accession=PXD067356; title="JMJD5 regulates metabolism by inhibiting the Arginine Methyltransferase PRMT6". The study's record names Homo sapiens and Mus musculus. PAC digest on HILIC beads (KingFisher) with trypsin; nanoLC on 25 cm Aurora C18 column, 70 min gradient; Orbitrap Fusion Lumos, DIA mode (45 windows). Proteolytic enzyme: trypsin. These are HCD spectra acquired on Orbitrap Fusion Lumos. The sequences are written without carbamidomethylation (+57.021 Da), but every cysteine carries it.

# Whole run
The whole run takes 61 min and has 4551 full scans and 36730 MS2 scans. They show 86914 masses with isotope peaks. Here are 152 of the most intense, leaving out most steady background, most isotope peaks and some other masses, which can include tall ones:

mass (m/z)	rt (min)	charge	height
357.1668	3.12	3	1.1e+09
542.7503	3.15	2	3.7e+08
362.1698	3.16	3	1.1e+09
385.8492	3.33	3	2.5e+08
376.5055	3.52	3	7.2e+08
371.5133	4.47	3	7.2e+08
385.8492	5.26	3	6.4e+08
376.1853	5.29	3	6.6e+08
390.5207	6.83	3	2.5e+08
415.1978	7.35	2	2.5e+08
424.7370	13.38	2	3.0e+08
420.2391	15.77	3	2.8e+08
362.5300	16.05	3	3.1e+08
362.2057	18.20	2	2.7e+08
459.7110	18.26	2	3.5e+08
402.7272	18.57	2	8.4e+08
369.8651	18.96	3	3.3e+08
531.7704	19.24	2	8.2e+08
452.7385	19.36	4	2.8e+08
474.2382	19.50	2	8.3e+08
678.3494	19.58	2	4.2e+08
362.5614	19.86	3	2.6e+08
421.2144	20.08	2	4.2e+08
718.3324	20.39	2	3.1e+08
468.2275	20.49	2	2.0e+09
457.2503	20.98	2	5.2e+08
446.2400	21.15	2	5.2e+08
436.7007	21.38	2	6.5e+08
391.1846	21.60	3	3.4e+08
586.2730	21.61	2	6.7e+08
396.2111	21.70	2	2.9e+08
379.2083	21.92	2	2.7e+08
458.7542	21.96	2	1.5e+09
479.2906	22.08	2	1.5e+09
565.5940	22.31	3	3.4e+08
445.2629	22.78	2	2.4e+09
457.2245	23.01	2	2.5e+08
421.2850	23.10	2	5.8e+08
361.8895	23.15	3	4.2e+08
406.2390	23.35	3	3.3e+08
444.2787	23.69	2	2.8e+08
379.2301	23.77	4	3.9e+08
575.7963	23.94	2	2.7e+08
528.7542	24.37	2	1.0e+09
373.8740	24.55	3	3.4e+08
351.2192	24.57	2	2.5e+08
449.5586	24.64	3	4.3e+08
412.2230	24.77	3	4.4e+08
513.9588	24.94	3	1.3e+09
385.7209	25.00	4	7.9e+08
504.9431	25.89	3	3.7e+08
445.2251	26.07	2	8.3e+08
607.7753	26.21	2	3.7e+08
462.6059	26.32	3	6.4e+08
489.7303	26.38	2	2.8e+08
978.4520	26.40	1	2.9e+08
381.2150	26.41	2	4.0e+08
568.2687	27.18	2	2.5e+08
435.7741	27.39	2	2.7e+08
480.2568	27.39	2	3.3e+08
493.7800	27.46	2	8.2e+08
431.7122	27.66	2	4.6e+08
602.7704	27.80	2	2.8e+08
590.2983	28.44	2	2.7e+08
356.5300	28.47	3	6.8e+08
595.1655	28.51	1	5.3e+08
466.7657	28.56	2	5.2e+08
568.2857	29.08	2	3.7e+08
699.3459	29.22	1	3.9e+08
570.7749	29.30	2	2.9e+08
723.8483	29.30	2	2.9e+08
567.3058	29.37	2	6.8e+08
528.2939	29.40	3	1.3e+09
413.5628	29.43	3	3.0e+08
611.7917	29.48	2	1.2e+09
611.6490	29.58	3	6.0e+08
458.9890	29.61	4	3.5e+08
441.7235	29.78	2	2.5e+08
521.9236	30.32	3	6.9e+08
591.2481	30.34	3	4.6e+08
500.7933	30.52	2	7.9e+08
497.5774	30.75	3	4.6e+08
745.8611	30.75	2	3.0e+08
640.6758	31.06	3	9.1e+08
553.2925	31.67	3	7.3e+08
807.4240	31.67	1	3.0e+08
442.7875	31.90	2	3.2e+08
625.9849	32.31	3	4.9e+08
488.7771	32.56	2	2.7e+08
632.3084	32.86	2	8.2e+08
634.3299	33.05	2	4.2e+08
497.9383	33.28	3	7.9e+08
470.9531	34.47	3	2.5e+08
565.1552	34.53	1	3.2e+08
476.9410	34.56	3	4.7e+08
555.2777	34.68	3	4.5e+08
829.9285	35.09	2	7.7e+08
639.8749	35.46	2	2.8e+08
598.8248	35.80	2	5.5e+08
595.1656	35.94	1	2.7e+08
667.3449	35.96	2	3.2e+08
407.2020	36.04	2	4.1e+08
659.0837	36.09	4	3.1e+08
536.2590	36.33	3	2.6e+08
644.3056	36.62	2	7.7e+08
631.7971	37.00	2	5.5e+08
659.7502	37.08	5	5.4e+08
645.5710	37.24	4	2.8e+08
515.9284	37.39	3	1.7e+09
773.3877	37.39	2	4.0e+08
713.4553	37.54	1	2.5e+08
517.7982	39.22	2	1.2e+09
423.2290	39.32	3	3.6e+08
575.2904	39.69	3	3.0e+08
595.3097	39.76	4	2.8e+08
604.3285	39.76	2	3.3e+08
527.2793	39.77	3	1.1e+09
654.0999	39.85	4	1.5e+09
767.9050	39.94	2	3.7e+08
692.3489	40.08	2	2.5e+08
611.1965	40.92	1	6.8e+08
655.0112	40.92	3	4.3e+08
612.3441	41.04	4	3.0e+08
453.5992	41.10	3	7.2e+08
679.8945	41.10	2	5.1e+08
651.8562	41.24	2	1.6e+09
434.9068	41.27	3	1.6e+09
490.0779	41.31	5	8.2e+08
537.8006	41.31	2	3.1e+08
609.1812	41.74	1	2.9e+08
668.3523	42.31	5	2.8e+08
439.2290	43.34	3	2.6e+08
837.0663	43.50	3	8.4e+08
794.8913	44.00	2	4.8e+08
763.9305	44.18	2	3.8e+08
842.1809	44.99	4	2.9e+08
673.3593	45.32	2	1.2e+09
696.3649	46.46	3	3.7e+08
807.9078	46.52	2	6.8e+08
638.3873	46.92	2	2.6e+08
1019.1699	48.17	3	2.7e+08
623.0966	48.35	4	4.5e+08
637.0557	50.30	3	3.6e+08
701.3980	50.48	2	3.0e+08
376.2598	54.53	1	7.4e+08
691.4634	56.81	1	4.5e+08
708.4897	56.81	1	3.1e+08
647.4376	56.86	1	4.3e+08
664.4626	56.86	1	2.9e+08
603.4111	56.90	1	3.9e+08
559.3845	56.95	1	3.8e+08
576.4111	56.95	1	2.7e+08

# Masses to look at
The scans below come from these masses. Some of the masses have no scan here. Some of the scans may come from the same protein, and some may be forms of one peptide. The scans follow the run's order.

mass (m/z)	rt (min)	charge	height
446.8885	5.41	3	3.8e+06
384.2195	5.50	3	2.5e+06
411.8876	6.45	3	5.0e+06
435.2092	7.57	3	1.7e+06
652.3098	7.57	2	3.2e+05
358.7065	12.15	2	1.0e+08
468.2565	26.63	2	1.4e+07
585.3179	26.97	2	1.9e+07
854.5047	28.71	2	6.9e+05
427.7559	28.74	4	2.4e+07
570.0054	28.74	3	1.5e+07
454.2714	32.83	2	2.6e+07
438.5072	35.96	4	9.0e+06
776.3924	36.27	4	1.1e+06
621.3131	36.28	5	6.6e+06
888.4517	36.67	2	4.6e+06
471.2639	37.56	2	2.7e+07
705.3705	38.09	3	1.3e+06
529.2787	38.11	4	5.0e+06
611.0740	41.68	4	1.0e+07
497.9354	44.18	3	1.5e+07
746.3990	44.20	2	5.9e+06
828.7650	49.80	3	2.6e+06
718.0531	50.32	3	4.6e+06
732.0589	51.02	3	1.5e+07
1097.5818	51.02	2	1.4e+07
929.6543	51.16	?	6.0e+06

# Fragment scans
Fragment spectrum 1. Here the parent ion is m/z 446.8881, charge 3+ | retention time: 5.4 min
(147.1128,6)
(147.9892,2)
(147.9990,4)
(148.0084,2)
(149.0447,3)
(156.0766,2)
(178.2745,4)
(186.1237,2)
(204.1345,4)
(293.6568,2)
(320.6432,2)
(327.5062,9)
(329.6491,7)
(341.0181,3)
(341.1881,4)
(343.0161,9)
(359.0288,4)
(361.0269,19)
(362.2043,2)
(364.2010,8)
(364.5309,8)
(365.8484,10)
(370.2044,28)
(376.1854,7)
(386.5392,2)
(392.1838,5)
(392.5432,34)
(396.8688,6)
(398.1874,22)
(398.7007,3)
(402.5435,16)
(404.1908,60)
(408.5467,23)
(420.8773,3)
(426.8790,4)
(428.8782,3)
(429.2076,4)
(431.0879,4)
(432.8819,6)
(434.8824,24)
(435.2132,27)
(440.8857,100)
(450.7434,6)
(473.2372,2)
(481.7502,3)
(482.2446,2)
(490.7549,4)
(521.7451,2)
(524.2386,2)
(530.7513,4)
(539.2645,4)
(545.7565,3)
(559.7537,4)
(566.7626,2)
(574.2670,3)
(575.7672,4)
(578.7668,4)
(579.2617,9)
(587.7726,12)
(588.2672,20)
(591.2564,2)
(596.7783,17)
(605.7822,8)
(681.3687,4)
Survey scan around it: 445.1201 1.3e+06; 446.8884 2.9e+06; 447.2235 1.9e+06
Ranked matches: {"DDRRDRYSAGK": "99%"}
Ion assignments:
parent-H2O³⁺	440.89
y9³⁺	370.20
y10³⁺	408.55
b10-NH3²⁺	588.27
b10²⁺	596.78
b10-H2O²⁺	587.77
b5²⁺	329.65
y1	147.11
y6	681.37
y6²⁺	341.19
b9-NH3²⁺	559.75
y2	204.13
y7²⁺	398.70
b8-NH3²⁺	524.24
b5-H2O²⁺	320.64
y4	362.20
y2-H2O	186.12

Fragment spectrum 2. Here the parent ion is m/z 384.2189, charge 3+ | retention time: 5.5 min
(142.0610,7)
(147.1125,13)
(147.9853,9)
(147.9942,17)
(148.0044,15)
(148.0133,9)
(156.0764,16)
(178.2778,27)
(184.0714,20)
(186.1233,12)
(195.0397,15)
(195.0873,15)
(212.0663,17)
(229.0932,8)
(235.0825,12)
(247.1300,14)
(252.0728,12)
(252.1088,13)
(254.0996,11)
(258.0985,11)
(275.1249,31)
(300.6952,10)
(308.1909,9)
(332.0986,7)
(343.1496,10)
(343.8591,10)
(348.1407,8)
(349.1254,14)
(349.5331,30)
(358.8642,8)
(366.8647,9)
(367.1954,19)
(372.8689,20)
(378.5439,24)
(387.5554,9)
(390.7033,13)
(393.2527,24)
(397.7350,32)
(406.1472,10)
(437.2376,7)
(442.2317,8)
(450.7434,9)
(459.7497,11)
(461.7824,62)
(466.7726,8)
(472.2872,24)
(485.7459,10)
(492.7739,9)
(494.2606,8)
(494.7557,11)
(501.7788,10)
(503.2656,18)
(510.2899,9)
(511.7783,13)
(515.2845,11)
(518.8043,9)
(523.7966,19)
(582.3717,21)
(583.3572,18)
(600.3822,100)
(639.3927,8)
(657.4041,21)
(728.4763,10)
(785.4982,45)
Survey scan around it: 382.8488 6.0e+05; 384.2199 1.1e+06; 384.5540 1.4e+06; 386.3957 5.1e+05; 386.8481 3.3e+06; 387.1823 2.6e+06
Ranked matches: {"NNHGKPRLSK": "99%"}
Ion assignments:
y5	600.38
y8²⁺	461.78
y7	785.50
parent-NH3³⁺	378.54
y7²⁺	393.25
y5-H2O	582.37
y5-NH3	583.36
b2-NH3	212.07
b3-NH3	349.13
y1	147.11
y5²⁺	300.70
y6	728.48
b4-NH3	406.15
y9²⁺	518.80
y9-NH3²⁺	510.29
y8³⁺	308.19
b8-NH3²⁺	450.74
b3-H2O	348.14
b2	229.09
b9-NH3²⁺	494.26

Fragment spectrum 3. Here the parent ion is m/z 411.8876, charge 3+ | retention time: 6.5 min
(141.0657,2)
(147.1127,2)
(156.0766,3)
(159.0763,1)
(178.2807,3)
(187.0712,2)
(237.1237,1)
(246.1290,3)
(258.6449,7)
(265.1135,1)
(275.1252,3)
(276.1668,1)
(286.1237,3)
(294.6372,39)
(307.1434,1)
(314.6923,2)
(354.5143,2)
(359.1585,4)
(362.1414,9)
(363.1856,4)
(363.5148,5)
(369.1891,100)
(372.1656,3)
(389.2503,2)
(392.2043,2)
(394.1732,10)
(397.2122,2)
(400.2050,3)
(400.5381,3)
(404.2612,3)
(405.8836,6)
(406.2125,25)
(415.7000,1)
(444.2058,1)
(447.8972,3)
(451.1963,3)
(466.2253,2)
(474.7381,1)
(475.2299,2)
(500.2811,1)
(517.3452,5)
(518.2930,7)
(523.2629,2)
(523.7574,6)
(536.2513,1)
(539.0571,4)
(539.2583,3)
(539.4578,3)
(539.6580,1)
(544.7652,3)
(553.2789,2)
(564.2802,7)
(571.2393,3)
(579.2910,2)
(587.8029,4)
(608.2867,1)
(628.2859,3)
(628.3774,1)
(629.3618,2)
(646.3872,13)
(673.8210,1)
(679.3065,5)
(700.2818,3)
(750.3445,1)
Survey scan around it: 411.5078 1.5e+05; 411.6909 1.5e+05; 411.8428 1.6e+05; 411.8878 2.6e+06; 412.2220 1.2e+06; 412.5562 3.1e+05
Ranked matches: {"RRCDELTRK": "99%"}
Ion assignments:
b4²⁺	294.64
parent-NH3³⁺	406.21
y5	646.39
parent-H2O³⁺	405.88
y4	517.35
b5²⁺	359.16
b4-NH3	571.24
y3	404.26
b4-NH3²⁺	286.12
b5-NH3	700.28
b7²⁺	466.23
y5-H2O²⁺	314.69
y5-NH3	629.36
y1	147.11
b3²⁺	237.12
int. ELTR	500.28
y5-H2O	628.38
b6²⁺	415.70

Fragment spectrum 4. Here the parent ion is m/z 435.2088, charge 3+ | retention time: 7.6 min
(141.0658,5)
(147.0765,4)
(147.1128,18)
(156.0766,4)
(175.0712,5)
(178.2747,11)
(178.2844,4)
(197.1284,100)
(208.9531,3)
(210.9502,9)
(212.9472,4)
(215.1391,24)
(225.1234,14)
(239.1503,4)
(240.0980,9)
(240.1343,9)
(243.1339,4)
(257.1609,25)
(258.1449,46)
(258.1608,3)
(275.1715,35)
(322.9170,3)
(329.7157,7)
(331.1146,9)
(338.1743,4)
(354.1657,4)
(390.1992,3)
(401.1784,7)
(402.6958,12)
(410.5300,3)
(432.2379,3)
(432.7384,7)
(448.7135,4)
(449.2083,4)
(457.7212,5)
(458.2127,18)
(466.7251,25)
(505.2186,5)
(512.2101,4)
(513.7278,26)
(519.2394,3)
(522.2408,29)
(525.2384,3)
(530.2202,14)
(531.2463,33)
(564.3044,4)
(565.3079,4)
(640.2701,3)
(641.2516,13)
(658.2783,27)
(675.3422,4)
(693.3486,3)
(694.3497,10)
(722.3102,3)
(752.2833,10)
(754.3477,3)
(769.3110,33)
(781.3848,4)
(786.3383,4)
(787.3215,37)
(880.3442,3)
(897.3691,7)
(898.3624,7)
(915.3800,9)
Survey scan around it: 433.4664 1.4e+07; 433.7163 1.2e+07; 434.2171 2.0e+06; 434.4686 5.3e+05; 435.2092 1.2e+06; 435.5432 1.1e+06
Ranked matches: {"ELEQEREDQK": "99%"}
Ion assignments:
y2-NH3	258.14
y2	275.17
y8²⁺	531.25
y8-H2O²⁺	522.24
y2-H2O	257.16
y7²⁺	466.73
a2	215.14
y7-NH3²⁺	458.21
y1	147.11
b2-H2O	225.12
int. ERED	530.22
y6²⁺	402.70
int. RED	401.18
b2	243.13
b3-H2O	354.17
y5	675.34
y5²⁺	338.17
b7-H2O²⁺	448.71
y3	390.20
y4	519.24

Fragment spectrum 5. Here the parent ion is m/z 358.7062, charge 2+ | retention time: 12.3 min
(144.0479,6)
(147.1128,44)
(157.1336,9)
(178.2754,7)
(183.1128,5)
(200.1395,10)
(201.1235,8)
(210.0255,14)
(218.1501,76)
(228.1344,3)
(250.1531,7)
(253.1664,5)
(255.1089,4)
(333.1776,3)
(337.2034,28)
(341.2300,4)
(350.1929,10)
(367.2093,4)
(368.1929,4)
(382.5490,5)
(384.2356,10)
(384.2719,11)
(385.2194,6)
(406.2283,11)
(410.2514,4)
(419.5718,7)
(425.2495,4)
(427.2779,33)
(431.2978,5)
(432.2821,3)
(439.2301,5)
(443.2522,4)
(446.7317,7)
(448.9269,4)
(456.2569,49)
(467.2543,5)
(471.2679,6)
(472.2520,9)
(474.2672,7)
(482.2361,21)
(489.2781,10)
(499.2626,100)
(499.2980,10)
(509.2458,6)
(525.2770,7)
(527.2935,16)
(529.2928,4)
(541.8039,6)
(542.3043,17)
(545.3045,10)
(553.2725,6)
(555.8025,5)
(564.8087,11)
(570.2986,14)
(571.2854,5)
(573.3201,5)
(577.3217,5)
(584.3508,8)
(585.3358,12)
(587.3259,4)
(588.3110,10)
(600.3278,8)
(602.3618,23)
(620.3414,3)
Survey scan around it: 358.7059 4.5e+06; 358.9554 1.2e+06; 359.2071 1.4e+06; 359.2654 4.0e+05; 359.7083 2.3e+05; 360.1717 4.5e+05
Ranked matches: {"KAGAGNAK": "50%"}
Ion assignments:
b6	499.26
y2	218.15
y1	147.11
b6-NH3	482.24
a7	542.30
b7	570.30
parent-NH3²⁺	350.19
y7	588.31
b2	200.14
y2-NH3	201.12
b7-NH3	553.27
a6	471.27
b5	385.22
b2-NH3	183.11
y7-NH3	571.29
b5-NH3	368.19
b5-H2O	367.21

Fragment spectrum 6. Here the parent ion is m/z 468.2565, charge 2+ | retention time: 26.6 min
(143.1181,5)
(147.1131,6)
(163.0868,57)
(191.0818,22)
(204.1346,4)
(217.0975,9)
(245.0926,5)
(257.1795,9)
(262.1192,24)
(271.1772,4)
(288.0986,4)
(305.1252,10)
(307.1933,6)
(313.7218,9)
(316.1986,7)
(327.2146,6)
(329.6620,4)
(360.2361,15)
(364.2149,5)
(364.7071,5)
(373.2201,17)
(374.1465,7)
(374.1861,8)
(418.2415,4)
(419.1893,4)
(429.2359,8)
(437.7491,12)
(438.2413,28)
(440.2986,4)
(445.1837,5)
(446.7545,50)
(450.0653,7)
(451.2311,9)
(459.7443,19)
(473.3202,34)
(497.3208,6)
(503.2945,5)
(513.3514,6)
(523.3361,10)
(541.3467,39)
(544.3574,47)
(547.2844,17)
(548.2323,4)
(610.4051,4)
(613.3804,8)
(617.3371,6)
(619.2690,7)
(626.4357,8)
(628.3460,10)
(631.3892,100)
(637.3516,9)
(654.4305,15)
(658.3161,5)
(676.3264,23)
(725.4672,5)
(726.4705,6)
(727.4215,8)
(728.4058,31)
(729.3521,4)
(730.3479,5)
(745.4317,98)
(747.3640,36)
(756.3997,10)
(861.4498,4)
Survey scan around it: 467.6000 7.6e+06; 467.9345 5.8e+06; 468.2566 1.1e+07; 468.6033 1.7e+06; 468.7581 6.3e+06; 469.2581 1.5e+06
Ranked matches: {"[+43.0058]-FNSAIRGK": "85%"}
Ion assignments:
y6	631.39
y7	745.43
a1	163.09
y5	544.36
y4	473.32
y7-NH3	728.41
b1	191.08
parent-NH3²⁺	459.74
y7²⁺	373.22
y3	360.24
b2	305.13
y7-H2O	727.42
y6-H2O	613.38
y6²⁺	316.20
b3-H2O	374.15
int. IRG	327.21
y1	147.11
y6-H2O²⁺	307.19
y7-NH3²⁺	364.71
b4-H2O	445.18
y7-H2O²⁺	364.21
b2-NH3	288.10
y2	204.13

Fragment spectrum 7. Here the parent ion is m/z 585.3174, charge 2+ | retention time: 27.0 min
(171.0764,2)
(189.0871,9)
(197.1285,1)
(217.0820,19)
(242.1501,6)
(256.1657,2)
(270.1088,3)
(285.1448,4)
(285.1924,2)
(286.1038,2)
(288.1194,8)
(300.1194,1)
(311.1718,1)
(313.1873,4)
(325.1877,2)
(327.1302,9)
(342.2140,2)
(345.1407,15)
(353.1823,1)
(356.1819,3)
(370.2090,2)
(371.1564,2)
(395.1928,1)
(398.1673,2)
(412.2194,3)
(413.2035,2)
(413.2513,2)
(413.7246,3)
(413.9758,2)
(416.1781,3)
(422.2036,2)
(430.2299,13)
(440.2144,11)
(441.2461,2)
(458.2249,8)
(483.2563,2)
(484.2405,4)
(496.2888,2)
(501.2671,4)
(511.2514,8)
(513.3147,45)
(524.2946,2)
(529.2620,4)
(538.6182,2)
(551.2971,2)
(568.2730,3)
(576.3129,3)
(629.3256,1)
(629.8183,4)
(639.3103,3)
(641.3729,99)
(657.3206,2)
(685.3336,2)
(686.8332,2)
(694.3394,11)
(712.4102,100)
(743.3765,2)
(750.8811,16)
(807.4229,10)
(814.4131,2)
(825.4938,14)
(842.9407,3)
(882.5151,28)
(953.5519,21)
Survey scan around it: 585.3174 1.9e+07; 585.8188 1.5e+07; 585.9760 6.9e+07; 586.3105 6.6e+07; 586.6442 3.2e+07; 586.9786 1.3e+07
Ranked matches: {"SEAGLAGAPARAV": "99%"}
Ion assignments:
y8	712.41
y7	641.37
y5	513.31
y10	882.52
y11	953.55
b2	217.08
b4	345.14
y9	825.49
a5	430.23
b5-H2O	440.21
b4-H2O	327.13
a2	189.09
b5	458.22
b3	288.12
b6-H2O	511.25
int. AGL	242.15
b6	529.26
a6	501.27
int. AGLA	313.19
b7-H2O	568.27
b3-H2O	270.11
parent-H2O²⁺	576.31
b8-H2O	639.31
y5-NH3	496.29
y9²⁺	413.25
b8	657.32
a8	629.33

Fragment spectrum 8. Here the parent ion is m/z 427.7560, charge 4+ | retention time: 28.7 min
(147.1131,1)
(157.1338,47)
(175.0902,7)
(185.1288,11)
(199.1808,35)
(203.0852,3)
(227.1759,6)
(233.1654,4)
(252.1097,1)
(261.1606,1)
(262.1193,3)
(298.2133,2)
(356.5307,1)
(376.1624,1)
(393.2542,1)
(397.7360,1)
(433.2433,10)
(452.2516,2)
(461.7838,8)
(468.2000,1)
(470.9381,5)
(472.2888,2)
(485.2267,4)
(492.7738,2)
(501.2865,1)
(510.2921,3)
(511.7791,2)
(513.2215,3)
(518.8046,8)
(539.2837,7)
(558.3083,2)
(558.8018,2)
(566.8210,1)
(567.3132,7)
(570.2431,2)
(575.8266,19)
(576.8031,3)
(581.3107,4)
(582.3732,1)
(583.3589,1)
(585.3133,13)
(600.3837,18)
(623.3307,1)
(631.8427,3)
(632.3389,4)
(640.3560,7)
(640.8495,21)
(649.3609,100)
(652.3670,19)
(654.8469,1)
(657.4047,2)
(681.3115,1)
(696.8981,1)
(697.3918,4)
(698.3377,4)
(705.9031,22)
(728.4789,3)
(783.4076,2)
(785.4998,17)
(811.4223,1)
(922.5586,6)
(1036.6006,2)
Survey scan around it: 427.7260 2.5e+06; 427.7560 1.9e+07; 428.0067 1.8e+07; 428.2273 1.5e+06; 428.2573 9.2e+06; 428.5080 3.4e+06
Compared with scan 2, this peptide measures about 557.36 Da heavier. Shared peaks include scan 2's y1, y5, y6, y7, y7²⁺, y8²⁺ and y9²⁺.
Ranked matches: {"AILIFNNHGKPRLSK": "99%"}
Ion assignments:
y11²⁺	649.36
a2	157.13
int. IL-CO	199.18
y12²⁺	705.90
y11-NH3²⁺	640.85
y10²⁺	575.83
y5	600.38
y7	785.50
b2	185.13
y11³⁺	433.24
y8²⁺	461.78
y9²⁺	518.80
y10-NH3²⁺	567.31
y11-H2O²⁺	640.36
int. IL	227.18
y8	922.56
y12³⁺	470.94
y12-NH3²⁺	697.39
int. IF-CO	233.17
y6	728.48
int. FN	262.12
y9-NH3²⁺	510.29
int. FNNH	513.22
y9	1036.60
b3	298.21
y12-H2O²⁺	696.90
y1	147.11
y10-H2O²⁺	566.82
int. IF	261.16
y5-H2O	582.37
int. NH	252.11
y7²⁺	393.25
y5-NH3	583.36
int. FNN	376.16

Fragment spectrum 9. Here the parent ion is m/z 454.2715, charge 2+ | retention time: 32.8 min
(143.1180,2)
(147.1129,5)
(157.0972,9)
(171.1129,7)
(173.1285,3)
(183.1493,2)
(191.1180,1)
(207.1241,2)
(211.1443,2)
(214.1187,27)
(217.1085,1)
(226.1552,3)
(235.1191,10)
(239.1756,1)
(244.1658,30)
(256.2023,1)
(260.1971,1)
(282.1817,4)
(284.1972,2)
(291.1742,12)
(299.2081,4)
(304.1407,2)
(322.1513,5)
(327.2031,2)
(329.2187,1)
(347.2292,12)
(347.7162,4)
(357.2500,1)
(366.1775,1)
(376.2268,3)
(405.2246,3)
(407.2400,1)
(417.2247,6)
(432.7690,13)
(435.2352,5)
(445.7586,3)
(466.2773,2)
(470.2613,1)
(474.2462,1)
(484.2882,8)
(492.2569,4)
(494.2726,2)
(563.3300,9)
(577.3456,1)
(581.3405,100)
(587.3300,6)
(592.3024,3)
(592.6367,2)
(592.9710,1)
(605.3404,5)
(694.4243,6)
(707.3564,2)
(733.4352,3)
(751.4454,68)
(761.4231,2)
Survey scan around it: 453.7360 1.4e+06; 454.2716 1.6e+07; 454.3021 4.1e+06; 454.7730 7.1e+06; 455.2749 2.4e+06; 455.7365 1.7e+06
Ranked matches: {"[+43.0058]-IGLPHSIK": "85%"}
Ion assignments:
y5	581.34
y7	751.45
b2	214.12
y5²⁺	291.17
y3	347.23
int. PH	235.12
b1	157.10
y5-H2O	563.33
y4	484.29
int. GL	171.11
y6	694.42
y1	147.11
int. LPHS	435.24
int. PHS	322.15
y6²⁺	347.72
a3	299.21
y7-H2O	733.44
parent-NH3²⁺	445.76
y7²⁺	376.23
int. GLPH	405.22
int. PH-CO	207.12
int. LP-CO	183.15
int. GL-CO	143.12
b3	327.20
int. LP	211.14
int. PHS-H2O	304.14
y4-H2O	466.28
y3-H2O	329.22
y2	260.20

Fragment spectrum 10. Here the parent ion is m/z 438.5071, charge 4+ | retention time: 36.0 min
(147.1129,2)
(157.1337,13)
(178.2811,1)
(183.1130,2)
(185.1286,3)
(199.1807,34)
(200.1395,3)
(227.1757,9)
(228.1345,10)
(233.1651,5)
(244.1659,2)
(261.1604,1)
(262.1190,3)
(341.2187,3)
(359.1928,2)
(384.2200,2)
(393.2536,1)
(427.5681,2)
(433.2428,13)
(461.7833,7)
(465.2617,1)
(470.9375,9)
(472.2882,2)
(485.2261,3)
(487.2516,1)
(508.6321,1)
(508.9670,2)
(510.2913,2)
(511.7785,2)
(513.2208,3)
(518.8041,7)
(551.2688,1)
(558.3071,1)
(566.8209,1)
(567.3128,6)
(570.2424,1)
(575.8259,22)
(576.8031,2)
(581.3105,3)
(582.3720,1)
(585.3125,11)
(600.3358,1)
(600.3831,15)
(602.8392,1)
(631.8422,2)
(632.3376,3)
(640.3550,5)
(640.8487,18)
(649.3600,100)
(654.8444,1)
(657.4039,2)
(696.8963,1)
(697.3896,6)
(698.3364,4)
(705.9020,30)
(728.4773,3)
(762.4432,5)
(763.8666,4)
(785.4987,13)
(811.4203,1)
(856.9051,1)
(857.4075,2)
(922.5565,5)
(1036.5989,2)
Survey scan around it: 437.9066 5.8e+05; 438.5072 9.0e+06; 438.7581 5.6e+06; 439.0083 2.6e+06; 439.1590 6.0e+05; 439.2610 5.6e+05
Relative to scan 8, this peptide measures about 43.00 Da heavier. Shared peaks include that scan's y8²⁺, y9, y9²⁺, y10²⁺, y11²⁺, y11³⁺, y12²⁺ and y12³⁺. Shifted by that mass: scan 8's b2 to 228.13, b3 to 341.22.
Ranked matches: {"[+43.0058]-AILIFNNHGKPRLSK": "80%"}
Ion assignments:
y11²⁺	649.36
int. IL-CO	199.18
y12²⁺	705.90
y10²⁺	575.83
y11-NH3²⁺	640.85
y5	600.38
y7	785.50
y11³⁺	433.24
b2	228.13
int. IL	227.18
y12³⁺	470.94
y9²⁺	518.80
y8²⁺	461.78
b10-H2O²⁺	567.31
y11-H2O²⁺	640.36
y13²⁺	762.44
int. IF-CO	233.17
y8	922.56
b3	341.22
a2	200.14
int. FNNH	513.22
int. FN	262.12
y6	728.48
y9-NH3²⁺	510.29
y13³⁺+i	508.97
y1	147.11
y10³⁺	384.22
y9	1036.60
y13³⁺	508.63
y12-H2O²⁺	696.90
y10-H2O²⁺	566.82
int. IF	261.16
y7²⁺	393.25
y5-H2O	582.37

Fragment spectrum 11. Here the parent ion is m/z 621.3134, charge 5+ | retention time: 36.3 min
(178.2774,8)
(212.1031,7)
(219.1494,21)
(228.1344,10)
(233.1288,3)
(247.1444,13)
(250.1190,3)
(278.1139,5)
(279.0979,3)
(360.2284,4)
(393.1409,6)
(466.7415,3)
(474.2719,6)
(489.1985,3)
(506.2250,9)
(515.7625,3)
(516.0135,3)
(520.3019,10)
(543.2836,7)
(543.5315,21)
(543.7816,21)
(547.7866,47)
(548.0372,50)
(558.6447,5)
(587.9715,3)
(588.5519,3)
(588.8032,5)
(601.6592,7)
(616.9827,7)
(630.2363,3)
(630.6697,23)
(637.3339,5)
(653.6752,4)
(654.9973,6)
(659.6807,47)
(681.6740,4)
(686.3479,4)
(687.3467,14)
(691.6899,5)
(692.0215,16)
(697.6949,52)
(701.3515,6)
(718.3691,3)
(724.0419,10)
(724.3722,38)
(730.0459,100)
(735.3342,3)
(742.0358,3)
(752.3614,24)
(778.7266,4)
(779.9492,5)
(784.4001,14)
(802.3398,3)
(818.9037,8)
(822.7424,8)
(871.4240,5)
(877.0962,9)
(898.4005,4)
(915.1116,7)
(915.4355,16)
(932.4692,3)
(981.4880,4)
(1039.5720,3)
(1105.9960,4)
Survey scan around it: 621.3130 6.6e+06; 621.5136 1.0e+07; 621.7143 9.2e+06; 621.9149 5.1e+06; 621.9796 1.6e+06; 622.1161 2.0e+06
Ranked matches: {"FVINYDYPNSSEDYIHRIGRTARSTK": "98%"}
Ion assignments:
y19³⁺	730.05
y18³⁺	697.69
y17³⁺	659.68
b6	752.36
y16³⁺	630.67
a2	219.15
y20³⁺	784.40
b2	247.14
int. IN	228.13
y13³⁺	520.30
y22³⁺	877.10
int. INYD	506.23
y21³⁺	822.74
int. PN	212.10
y15³⁺	601.66
y23³⁺	915.11
int. NYD	393.14
b4	474.27
int. NY	278.11
b5	637.33
y14³⁺	558.64
b22³⁺	871.42
y13²⁺	779.95
b7-NH3	898.40
b3	360.23
b6-NH3	735.33
int. NY-CO	250.12
int. YD	279.10
int. PNSSED	630.24

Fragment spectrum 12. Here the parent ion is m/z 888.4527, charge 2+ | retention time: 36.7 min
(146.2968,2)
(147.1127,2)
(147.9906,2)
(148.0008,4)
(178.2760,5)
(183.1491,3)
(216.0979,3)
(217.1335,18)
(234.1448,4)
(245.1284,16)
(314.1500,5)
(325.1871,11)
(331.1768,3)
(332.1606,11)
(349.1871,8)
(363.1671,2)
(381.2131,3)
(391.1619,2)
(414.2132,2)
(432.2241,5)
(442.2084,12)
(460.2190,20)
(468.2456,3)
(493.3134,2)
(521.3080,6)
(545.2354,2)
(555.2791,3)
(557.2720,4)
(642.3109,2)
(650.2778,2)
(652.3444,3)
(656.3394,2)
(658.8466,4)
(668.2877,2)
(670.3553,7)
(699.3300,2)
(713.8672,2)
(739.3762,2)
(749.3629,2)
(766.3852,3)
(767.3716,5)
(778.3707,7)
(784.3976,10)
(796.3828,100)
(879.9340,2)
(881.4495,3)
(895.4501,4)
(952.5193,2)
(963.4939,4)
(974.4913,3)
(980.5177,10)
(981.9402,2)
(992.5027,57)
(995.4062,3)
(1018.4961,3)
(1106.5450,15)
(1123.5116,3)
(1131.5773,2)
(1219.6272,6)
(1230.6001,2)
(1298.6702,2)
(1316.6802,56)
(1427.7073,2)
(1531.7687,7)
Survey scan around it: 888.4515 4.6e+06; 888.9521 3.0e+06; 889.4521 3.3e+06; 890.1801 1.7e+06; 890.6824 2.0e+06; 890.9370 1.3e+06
Ranked matches: {"PFSQPLNPVPGSSSFSK": "99%"}
Ion assignments:
y8	796.38
y10	992.50
y13	1316.68
b4	460.22
a2	217.13
b2	245.13
y11	1106.55
b4-H2O	442.21
int. PLN	325.19
b3	332.16
b9	980.52
b7	784.40
y15	1531.77
b6	670.36
y8-H2O	778.37
y12	1219.63
int. PLNPV	521.31
a4	432.22
b7-NH3	767.37
b3-H2O	314.15
y9	895.45
y2	234.14
b9-NH3	963.49
b5	557.27
y13²⁺	658.85
y15²⁺	766.39
y5	555.28
int. SQ	216.10
y4	468.25
y10-H2O	974.49
b6-H2O	652.34
y3	381.21
b8	881.45
y14-H2O²⁺	713.87
y7	699.33
y13-H2O	1298.67
y1	147.11
a9	952.52
int. FSQ	363.17
y14-NH3	1427.71
y6	642.31
parent-NH3²⁺	879.93

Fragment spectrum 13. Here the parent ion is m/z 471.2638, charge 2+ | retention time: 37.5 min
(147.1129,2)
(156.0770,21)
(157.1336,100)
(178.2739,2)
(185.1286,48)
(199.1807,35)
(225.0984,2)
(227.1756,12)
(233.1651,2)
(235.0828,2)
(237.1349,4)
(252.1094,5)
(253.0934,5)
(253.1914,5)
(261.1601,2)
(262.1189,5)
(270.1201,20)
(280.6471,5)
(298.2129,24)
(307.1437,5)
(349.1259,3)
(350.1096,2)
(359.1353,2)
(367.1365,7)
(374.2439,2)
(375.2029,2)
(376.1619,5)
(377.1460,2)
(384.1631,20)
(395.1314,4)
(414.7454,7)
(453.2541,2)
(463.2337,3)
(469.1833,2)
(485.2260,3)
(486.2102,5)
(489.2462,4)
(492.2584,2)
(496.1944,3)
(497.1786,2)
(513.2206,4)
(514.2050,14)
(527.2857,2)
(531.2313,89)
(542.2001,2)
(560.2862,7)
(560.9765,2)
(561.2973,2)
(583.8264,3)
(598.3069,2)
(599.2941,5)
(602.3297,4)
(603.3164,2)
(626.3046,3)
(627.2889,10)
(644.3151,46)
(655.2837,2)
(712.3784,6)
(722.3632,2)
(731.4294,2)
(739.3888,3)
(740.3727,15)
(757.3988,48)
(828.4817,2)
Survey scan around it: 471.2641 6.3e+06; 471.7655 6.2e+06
Compared with scan 8, the neutral mass is about 766.48 Da lighter. Recurring here: that scan's b2 and b3. Moved by the same mass: scan 8's y8 to 156.08 (y1 here), y9 to 270.12 (y2 here).
Ranked matches: {"AILIFNNH": "99%"}
Ion assignments:
a2	157.13
y4	531.23
y6	757.40
b2	185.13
y5	644.32
int. IL-CO	199.18
b3	298.21
y1	156.08
y2	270.12
y3	384.16
y6-NH3	740.37
y4-NH3	514.21
int. IL	227.18
y5-NH3	627.29
y3-NH3	367.14
int. FNN	376.16
y2-NH3	253.09
int. FN	262.12
y2-H2O	252.11
y4-H2O	513.22
int. IFNN	489.25
int. IF	261.16
int. IF-CO	233.17
int. IFN	375.20
int. LIF	374.24

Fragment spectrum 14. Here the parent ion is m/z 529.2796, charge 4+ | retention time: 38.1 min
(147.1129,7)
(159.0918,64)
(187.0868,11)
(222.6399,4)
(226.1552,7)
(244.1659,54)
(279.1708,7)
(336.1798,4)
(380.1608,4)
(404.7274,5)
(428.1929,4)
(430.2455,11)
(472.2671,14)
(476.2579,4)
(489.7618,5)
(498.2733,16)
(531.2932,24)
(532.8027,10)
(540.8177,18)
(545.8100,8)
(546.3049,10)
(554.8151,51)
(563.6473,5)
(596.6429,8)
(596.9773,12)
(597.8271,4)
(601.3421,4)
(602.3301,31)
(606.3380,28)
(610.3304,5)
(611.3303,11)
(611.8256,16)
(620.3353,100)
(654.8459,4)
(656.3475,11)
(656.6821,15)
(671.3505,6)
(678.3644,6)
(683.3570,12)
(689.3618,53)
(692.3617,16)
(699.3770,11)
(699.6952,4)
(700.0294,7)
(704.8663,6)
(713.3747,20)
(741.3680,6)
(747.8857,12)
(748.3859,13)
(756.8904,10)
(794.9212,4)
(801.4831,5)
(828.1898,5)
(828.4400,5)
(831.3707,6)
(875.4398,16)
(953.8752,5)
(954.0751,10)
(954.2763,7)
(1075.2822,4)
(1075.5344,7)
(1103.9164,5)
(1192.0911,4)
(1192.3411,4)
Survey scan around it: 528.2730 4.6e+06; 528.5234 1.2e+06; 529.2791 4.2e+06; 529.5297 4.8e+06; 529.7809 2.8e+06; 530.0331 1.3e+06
Ranked matches: {"QIRPDRQTLMWSATWPK": "99%"}
Ion assignments:
b10²⁺	620.34
imm. W	159.09
y2	244.17
y6	689.36
b9²⁺	554.82
y5	602.33
y4	531.29
b11²⁺	713.37
b10-NH3²⁺	611.83
b8²⁺	498.27
y7	875.44
b12-H2O²⁺+i	748.39
b12-H2O²⁺	747.89
y3	430.25
b10-H2O²⁺	611.33
b9-NH3²⁺	546.30
b12²⁺	756.89
b9-H2O²⁺	545.81
y2-H2O	226.16
y1	147.11
y6-H2O	671.35
b11-NH3²⁺	704.87
b5	610.33
b8-NH3²⁺	489.76
y6-H2O²⁺	336.18

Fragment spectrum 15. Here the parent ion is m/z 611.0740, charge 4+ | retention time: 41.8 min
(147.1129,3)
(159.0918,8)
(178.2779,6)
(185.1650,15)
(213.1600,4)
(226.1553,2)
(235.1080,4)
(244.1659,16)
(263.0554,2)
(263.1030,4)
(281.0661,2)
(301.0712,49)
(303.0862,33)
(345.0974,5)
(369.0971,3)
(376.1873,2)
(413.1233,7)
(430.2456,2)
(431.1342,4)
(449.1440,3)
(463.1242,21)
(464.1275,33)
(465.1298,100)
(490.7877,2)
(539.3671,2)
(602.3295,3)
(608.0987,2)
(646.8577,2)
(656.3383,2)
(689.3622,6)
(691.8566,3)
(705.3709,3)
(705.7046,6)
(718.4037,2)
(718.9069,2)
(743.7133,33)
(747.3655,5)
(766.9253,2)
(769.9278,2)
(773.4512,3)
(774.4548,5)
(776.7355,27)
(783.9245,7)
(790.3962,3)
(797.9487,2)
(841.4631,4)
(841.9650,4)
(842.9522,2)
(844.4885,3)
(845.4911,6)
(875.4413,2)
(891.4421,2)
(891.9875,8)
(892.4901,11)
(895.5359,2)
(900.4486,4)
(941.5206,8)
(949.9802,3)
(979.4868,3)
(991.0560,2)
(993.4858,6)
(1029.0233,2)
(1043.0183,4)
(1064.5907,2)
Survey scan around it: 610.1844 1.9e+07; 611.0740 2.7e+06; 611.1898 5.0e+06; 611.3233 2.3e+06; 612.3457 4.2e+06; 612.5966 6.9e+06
Relative to scan 14, this peptide measures about 327.18 Da heavier. Shared peaks include scan 14's y1, y2, y3, y5, y6 and y7. Moved by the same mass, divided by the ion's charge: that scan's b9²⁺ to 718.40 (b12²⁺ here), b10²⁺ to 783.92 (b13²⁺ here).
Ranked matches: {"IVDQIRPDRQTLMWSATWPK": "99%"}
Ion assignments:
y18³⁺	743.71
y19³⁺	776.74
y2	244.17
a2	185.17
imm. W	159.09
b13²⁺	783.92
y17³⁺+i	705.70
y6	689.36
b2	213.16
y17³⁺	705.37
y1	147.11
y5	602.33
y7	875.44
y2-H2O	226.16
b12²⁺+i	718.91
b12²⁺	718.40
y3	430.25

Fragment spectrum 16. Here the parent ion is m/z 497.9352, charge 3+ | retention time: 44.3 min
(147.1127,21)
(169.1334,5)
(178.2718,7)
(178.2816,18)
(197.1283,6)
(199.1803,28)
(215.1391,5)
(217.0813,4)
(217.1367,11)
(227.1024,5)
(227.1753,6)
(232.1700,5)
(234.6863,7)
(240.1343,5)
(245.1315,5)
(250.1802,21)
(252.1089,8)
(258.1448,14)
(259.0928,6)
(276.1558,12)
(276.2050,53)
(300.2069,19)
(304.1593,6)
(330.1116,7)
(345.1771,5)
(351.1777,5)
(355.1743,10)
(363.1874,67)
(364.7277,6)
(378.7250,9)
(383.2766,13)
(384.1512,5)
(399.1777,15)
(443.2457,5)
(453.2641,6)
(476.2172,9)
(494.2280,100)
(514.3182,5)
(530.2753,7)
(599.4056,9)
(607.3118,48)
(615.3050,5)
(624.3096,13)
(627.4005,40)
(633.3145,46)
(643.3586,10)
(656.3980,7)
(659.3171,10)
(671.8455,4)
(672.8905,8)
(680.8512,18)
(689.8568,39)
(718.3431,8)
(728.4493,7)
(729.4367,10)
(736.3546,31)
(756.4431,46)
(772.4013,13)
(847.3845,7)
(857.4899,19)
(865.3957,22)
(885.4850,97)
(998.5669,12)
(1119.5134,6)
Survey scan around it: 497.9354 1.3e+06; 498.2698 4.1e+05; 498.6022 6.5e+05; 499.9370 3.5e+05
Ranked matches: {"LIRLMEEIMSEK": "99%"}
Ion assignments:
y4	494.23
b7	885.49
y3	363.19
y5	607.31
y10²⁺	633.31
b6	756.44
b5	627.40
y11²⁺	689.86
y6	736.35
a2	199.18
y7	865.40
y1	147.11
a7	857.49
y11-H2O²⁺	680.85
y2-H2O	258.14
y10-H2O²⁺	624.31
b3	383.28
y2	276.16
b8	998.57
int. LM-CO	217.14
y4-H2O	476.22
a5	599.41
b6²⁺	378.73
y6-H2O	718.34
int. RLME	530.28
a6	728.45
y7-H2O	847.38
b2	227.18
int. EE	259.09
y5²⁺	304.16
int. IRLM	514.32
y3-H2O	345.18
b7²⁺	443.25
int. LM	245.13
int. SE	217.08

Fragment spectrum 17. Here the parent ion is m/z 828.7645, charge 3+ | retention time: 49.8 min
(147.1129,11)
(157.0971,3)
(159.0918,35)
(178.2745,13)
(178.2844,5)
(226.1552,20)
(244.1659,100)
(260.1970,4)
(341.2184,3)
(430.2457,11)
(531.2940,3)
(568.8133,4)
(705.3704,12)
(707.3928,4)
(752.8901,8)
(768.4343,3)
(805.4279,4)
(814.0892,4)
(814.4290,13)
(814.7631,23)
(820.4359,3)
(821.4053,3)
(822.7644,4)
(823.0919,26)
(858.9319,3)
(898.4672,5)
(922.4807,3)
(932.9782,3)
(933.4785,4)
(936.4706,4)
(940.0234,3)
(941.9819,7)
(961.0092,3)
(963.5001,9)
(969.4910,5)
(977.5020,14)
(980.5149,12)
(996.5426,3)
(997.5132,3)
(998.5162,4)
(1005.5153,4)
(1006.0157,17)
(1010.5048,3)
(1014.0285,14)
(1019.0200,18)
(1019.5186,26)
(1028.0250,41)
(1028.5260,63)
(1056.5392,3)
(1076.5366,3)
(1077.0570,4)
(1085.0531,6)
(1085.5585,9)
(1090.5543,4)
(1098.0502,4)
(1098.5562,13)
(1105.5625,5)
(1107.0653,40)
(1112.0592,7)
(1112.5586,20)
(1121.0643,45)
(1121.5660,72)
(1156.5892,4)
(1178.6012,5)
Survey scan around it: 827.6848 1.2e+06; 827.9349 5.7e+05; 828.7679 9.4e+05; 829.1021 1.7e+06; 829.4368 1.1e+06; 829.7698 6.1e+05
Relative to scan 15, the neutral mass is about 43.00 Da heavier. Recurring here: scan 15's y1, y2, y3 and y17³⁺. Shifted by that mass, divided by the ion's charge: that scan's b13²⁺ to 805.43.
Ranked matches: {"[+43.0058]-IVDQIRPDRQTLMWSATWPK": "80%"}
Ion assignments:
y2	244.17
b18²⁺+i	1121.57
b17²⁺+i	1028.53
b18²⁺	1121.06
b17²⁺	1028.03
imm. W	159.09
parent-NH3³⁺	823.09
b17-NH3²⁺	1019.52
b18-NH3²⁺	1112.56
y2-H2O	226.16
b17-H2O²⁺	1019.02
b16²⁺	977.50
b8	980.51
y17³⁺	705.37
y3	430.25
y1	147.11
y12²⁺	752.89
b18-H2O²⁺	1112.06
b15²⁺	941.98
b14²⁺	898.47
b15-NH3²⁺	933.48
parent-H2O³⁺	822.76
b13²⁺	805.43
b9²⁺	568.81
y14²⁺	858.93
b1	157.10
b15-H2O²⁺	932.98
y4	531.29
b6	768.43

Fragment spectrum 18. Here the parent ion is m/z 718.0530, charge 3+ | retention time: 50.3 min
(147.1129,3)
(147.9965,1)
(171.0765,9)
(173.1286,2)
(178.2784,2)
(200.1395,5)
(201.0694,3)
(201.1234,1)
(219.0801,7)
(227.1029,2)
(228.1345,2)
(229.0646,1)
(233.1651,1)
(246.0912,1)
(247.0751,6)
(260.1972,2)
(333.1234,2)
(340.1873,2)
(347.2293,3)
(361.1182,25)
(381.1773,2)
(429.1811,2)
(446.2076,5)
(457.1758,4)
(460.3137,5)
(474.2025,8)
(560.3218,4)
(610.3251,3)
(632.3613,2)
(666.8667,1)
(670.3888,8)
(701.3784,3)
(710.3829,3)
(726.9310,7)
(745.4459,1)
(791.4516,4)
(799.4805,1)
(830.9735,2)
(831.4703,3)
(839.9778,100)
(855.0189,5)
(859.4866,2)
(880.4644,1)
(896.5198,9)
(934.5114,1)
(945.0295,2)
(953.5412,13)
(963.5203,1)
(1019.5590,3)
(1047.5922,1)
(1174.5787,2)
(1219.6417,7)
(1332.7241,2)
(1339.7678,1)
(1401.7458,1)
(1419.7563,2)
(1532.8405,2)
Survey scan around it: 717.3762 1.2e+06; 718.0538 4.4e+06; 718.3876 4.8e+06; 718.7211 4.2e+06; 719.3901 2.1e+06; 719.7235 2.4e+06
Ranked matches: {"N[+0.9840]MNLPEIPRNINIGDISIK": "90%", "NMN[+0.9840]LPEIPRNINIGDISIK": "10%"}
The fragments leave the site open.
Ion assignments (top candidate):
y15²⁺	839.98
b3	361.12
y17²⁺	953.54
y16²⁺	896.52
y12²⁺	670.39
b4	474.20
a2	219.08
y13²⁺	726.93
b2	247.08
y4	460.31
a4	446.21
int. NL-CO	200.14
y14²⁺	791.45
b4-NH3	457.18
y3	347.23
y15-NH3²⁺	831.47
y1	147.11
y6	632.36
int. IS-CO	173.13
int. PE	227.10
a3	333.12
int. LPE	340.19
int. NL	228.13
y17-NH3²⁺	945.03
y2	260.20
y8	859.49
y15-H2O²⁺	830.97
int. IS	201.12
int. MN	246.09
y7	745.45
y12	1339.77
b2-H2O	229.06

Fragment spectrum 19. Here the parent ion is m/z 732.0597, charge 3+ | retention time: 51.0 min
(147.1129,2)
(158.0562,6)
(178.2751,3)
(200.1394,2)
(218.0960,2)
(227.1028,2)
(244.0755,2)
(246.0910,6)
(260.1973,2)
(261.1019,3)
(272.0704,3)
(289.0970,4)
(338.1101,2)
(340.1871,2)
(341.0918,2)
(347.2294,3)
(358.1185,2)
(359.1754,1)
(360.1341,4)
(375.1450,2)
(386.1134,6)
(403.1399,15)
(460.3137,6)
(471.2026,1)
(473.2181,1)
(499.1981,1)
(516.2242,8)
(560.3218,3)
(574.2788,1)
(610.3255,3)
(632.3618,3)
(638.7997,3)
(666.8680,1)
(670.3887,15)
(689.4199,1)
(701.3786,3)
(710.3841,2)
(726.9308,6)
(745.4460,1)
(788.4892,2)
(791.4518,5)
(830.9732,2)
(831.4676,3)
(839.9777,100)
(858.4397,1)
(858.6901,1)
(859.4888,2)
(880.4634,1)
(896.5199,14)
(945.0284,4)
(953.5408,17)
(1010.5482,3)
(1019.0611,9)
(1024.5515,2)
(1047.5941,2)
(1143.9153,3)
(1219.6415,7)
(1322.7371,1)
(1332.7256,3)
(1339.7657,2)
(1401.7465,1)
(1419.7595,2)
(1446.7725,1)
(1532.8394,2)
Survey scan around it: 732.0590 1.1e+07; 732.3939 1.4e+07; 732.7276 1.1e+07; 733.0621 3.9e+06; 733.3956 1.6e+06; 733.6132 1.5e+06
Relative to scan 18, this peptide measures about 42.02 Da heavier. Shared peaks include scan 18's y8, y12, y12²⁺, y13²⁺, y14²⁺, y15²⁺, y16²⁺ and y17²⁺. Moved by the same mass: that scan's b2 to 289.10, b3 to 403.14, b4 to 516.22.
Ranked matches: {"[+43.0058]-NMNLPEIPRNINIGDISIK": "85%"}
Ion assignments:
y15²⁺	839.98
y17²⁺	953.54
y12²⁺	670.39
b3	403.14
y16²⁺	896.52
y18²⁺	1019.06
b4	516.22
b3-NH3	386.11
int. MN	246.09
b1	158.06
y13²⁺	726.93
y4	460.31
y14²⁺	791.45
b2	289.10
y17-NH3²⁺	945.03
y3	347.23
y18-NH3²⁺	1010.55
b2-NH3	272.07
y15-NH3²⁺	831.47
y6	632.36
a2	261.10
int. PE	227.10
y1	147.11
y8	859.49
int. MN-CO	218.10
y12	1339.77
a3	375.15
y2	260.20
int. LPE	340.19
y15-H2O²⁺	830.97
int. MNL	359.18
b4-NH3	499.20
y12-NH3	1322.74
y7	745.45

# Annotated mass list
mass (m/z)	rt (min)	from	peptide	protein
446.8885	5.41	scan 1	DDRRDRYSAGK	DDX5
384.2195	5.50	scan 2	NNHGKPRLSK	AP3S1
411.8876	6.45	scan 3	RRCDELTRK	DDX5
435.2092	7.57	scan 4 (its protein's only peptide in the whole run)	ELEQEREDQK	SMNDC1 (rests on one peptide)
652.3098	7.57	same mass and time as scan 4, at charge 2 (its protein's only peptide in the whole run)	ELEQEREDQK	SMNDC1 (rests on one peptide)
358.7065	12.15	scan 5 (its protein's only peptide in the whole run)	KAGAGNAK (only a guess)	GRM1 (or a close relative), if the peptide is right (rests on one peptide)
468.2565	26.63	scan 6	[+43.0058]-FNSAIRGK	RBM39
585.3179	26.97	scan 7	SEAGLAGAPARAV	AP3S1
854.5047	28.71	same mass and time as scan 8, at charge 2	AILIFNNHGKPRLSK	AP3S1
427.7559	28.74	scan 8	AILIFNNHGKPRLSK	AP3S1
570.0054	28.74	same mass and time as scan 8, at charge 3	AILIFNNHGKPRLSK	AP3S1
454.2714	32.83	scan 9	[+43.0058]-IGLPHSIK	RBM39
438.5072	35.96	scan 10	[+43.0058]-AILIFNNHGKPRLSK (uncertain)	AP3S1, if the peptide is right
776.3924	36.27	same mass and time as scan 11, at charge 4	FVINYDYPNSSEDYIHRIGRTARSTK	DDX5
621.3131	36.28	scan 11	FVINYDYPNSSEDYIHRIGRTARSTK	DDX5
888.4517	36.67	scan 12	PFSQPLNPVPGSSSFSK	FOXP4
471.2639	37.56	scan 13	AILIFNNH	AP3S1
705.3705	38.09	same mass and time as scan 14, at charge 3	QIRPDRQTLMWSATWPK	DDX5 (or a close relative)
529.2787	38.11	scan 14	QIRPDRQTLMWSATWPK	DDX5 (or a close relative)
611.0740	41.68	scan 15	IVDQIRPDRQTLMWSATWPK	DDX5 (or a close relative)
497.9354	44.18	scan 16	LIRLMEEIMSEK	DDX5
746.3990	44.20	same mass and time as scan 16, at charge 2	LIRLMEEIMSEK	DDX5
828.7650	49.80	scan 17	[+43.0058]-IVDQIRPDRQTLMWSATWPK (uncertain)	DDX5 (or a close relative), if the peptide is right
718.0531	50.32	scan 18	N[+0.9840]MNLPEIPRNINIGDISIK (site uncertain)	AP3S1
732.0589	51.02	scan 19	[+43.0058]-NMNLPEIPRNINIGDISIK	AP3S1
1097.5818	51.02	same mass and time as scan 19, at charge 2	[+43.0058]-NMNLPEIPRNINIGDISIK	AP3S1
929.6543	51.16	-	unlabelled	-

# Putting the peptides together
- Scans 1, 3, 11, 14, 15 and 16: 6 peptides of Probable ATP-dependent RNA helicase DDX5 (DDX5, P17844). These scans cover residues 265-284, 329-340, 352-360, 412-437 and 491-501 of its 614 residues. 2 of the peptides could also come from a close relative. Scan 17 may belong here too.
- Scans 2, 7, 8, 13, 18 and 19: 5 peptides of AP-3 complex subunit sigma-1 (AP3S1, Q92572). These scans cover residues 4-18, 150-162 and 167-185 of its 193 residues. Scan 10 may belong here too.
- Scans 6 and 9: 2 peptides of RNA-binding protein 39 (RBM39, Q14498). These scans cover residues 104-119 of its 530 residues.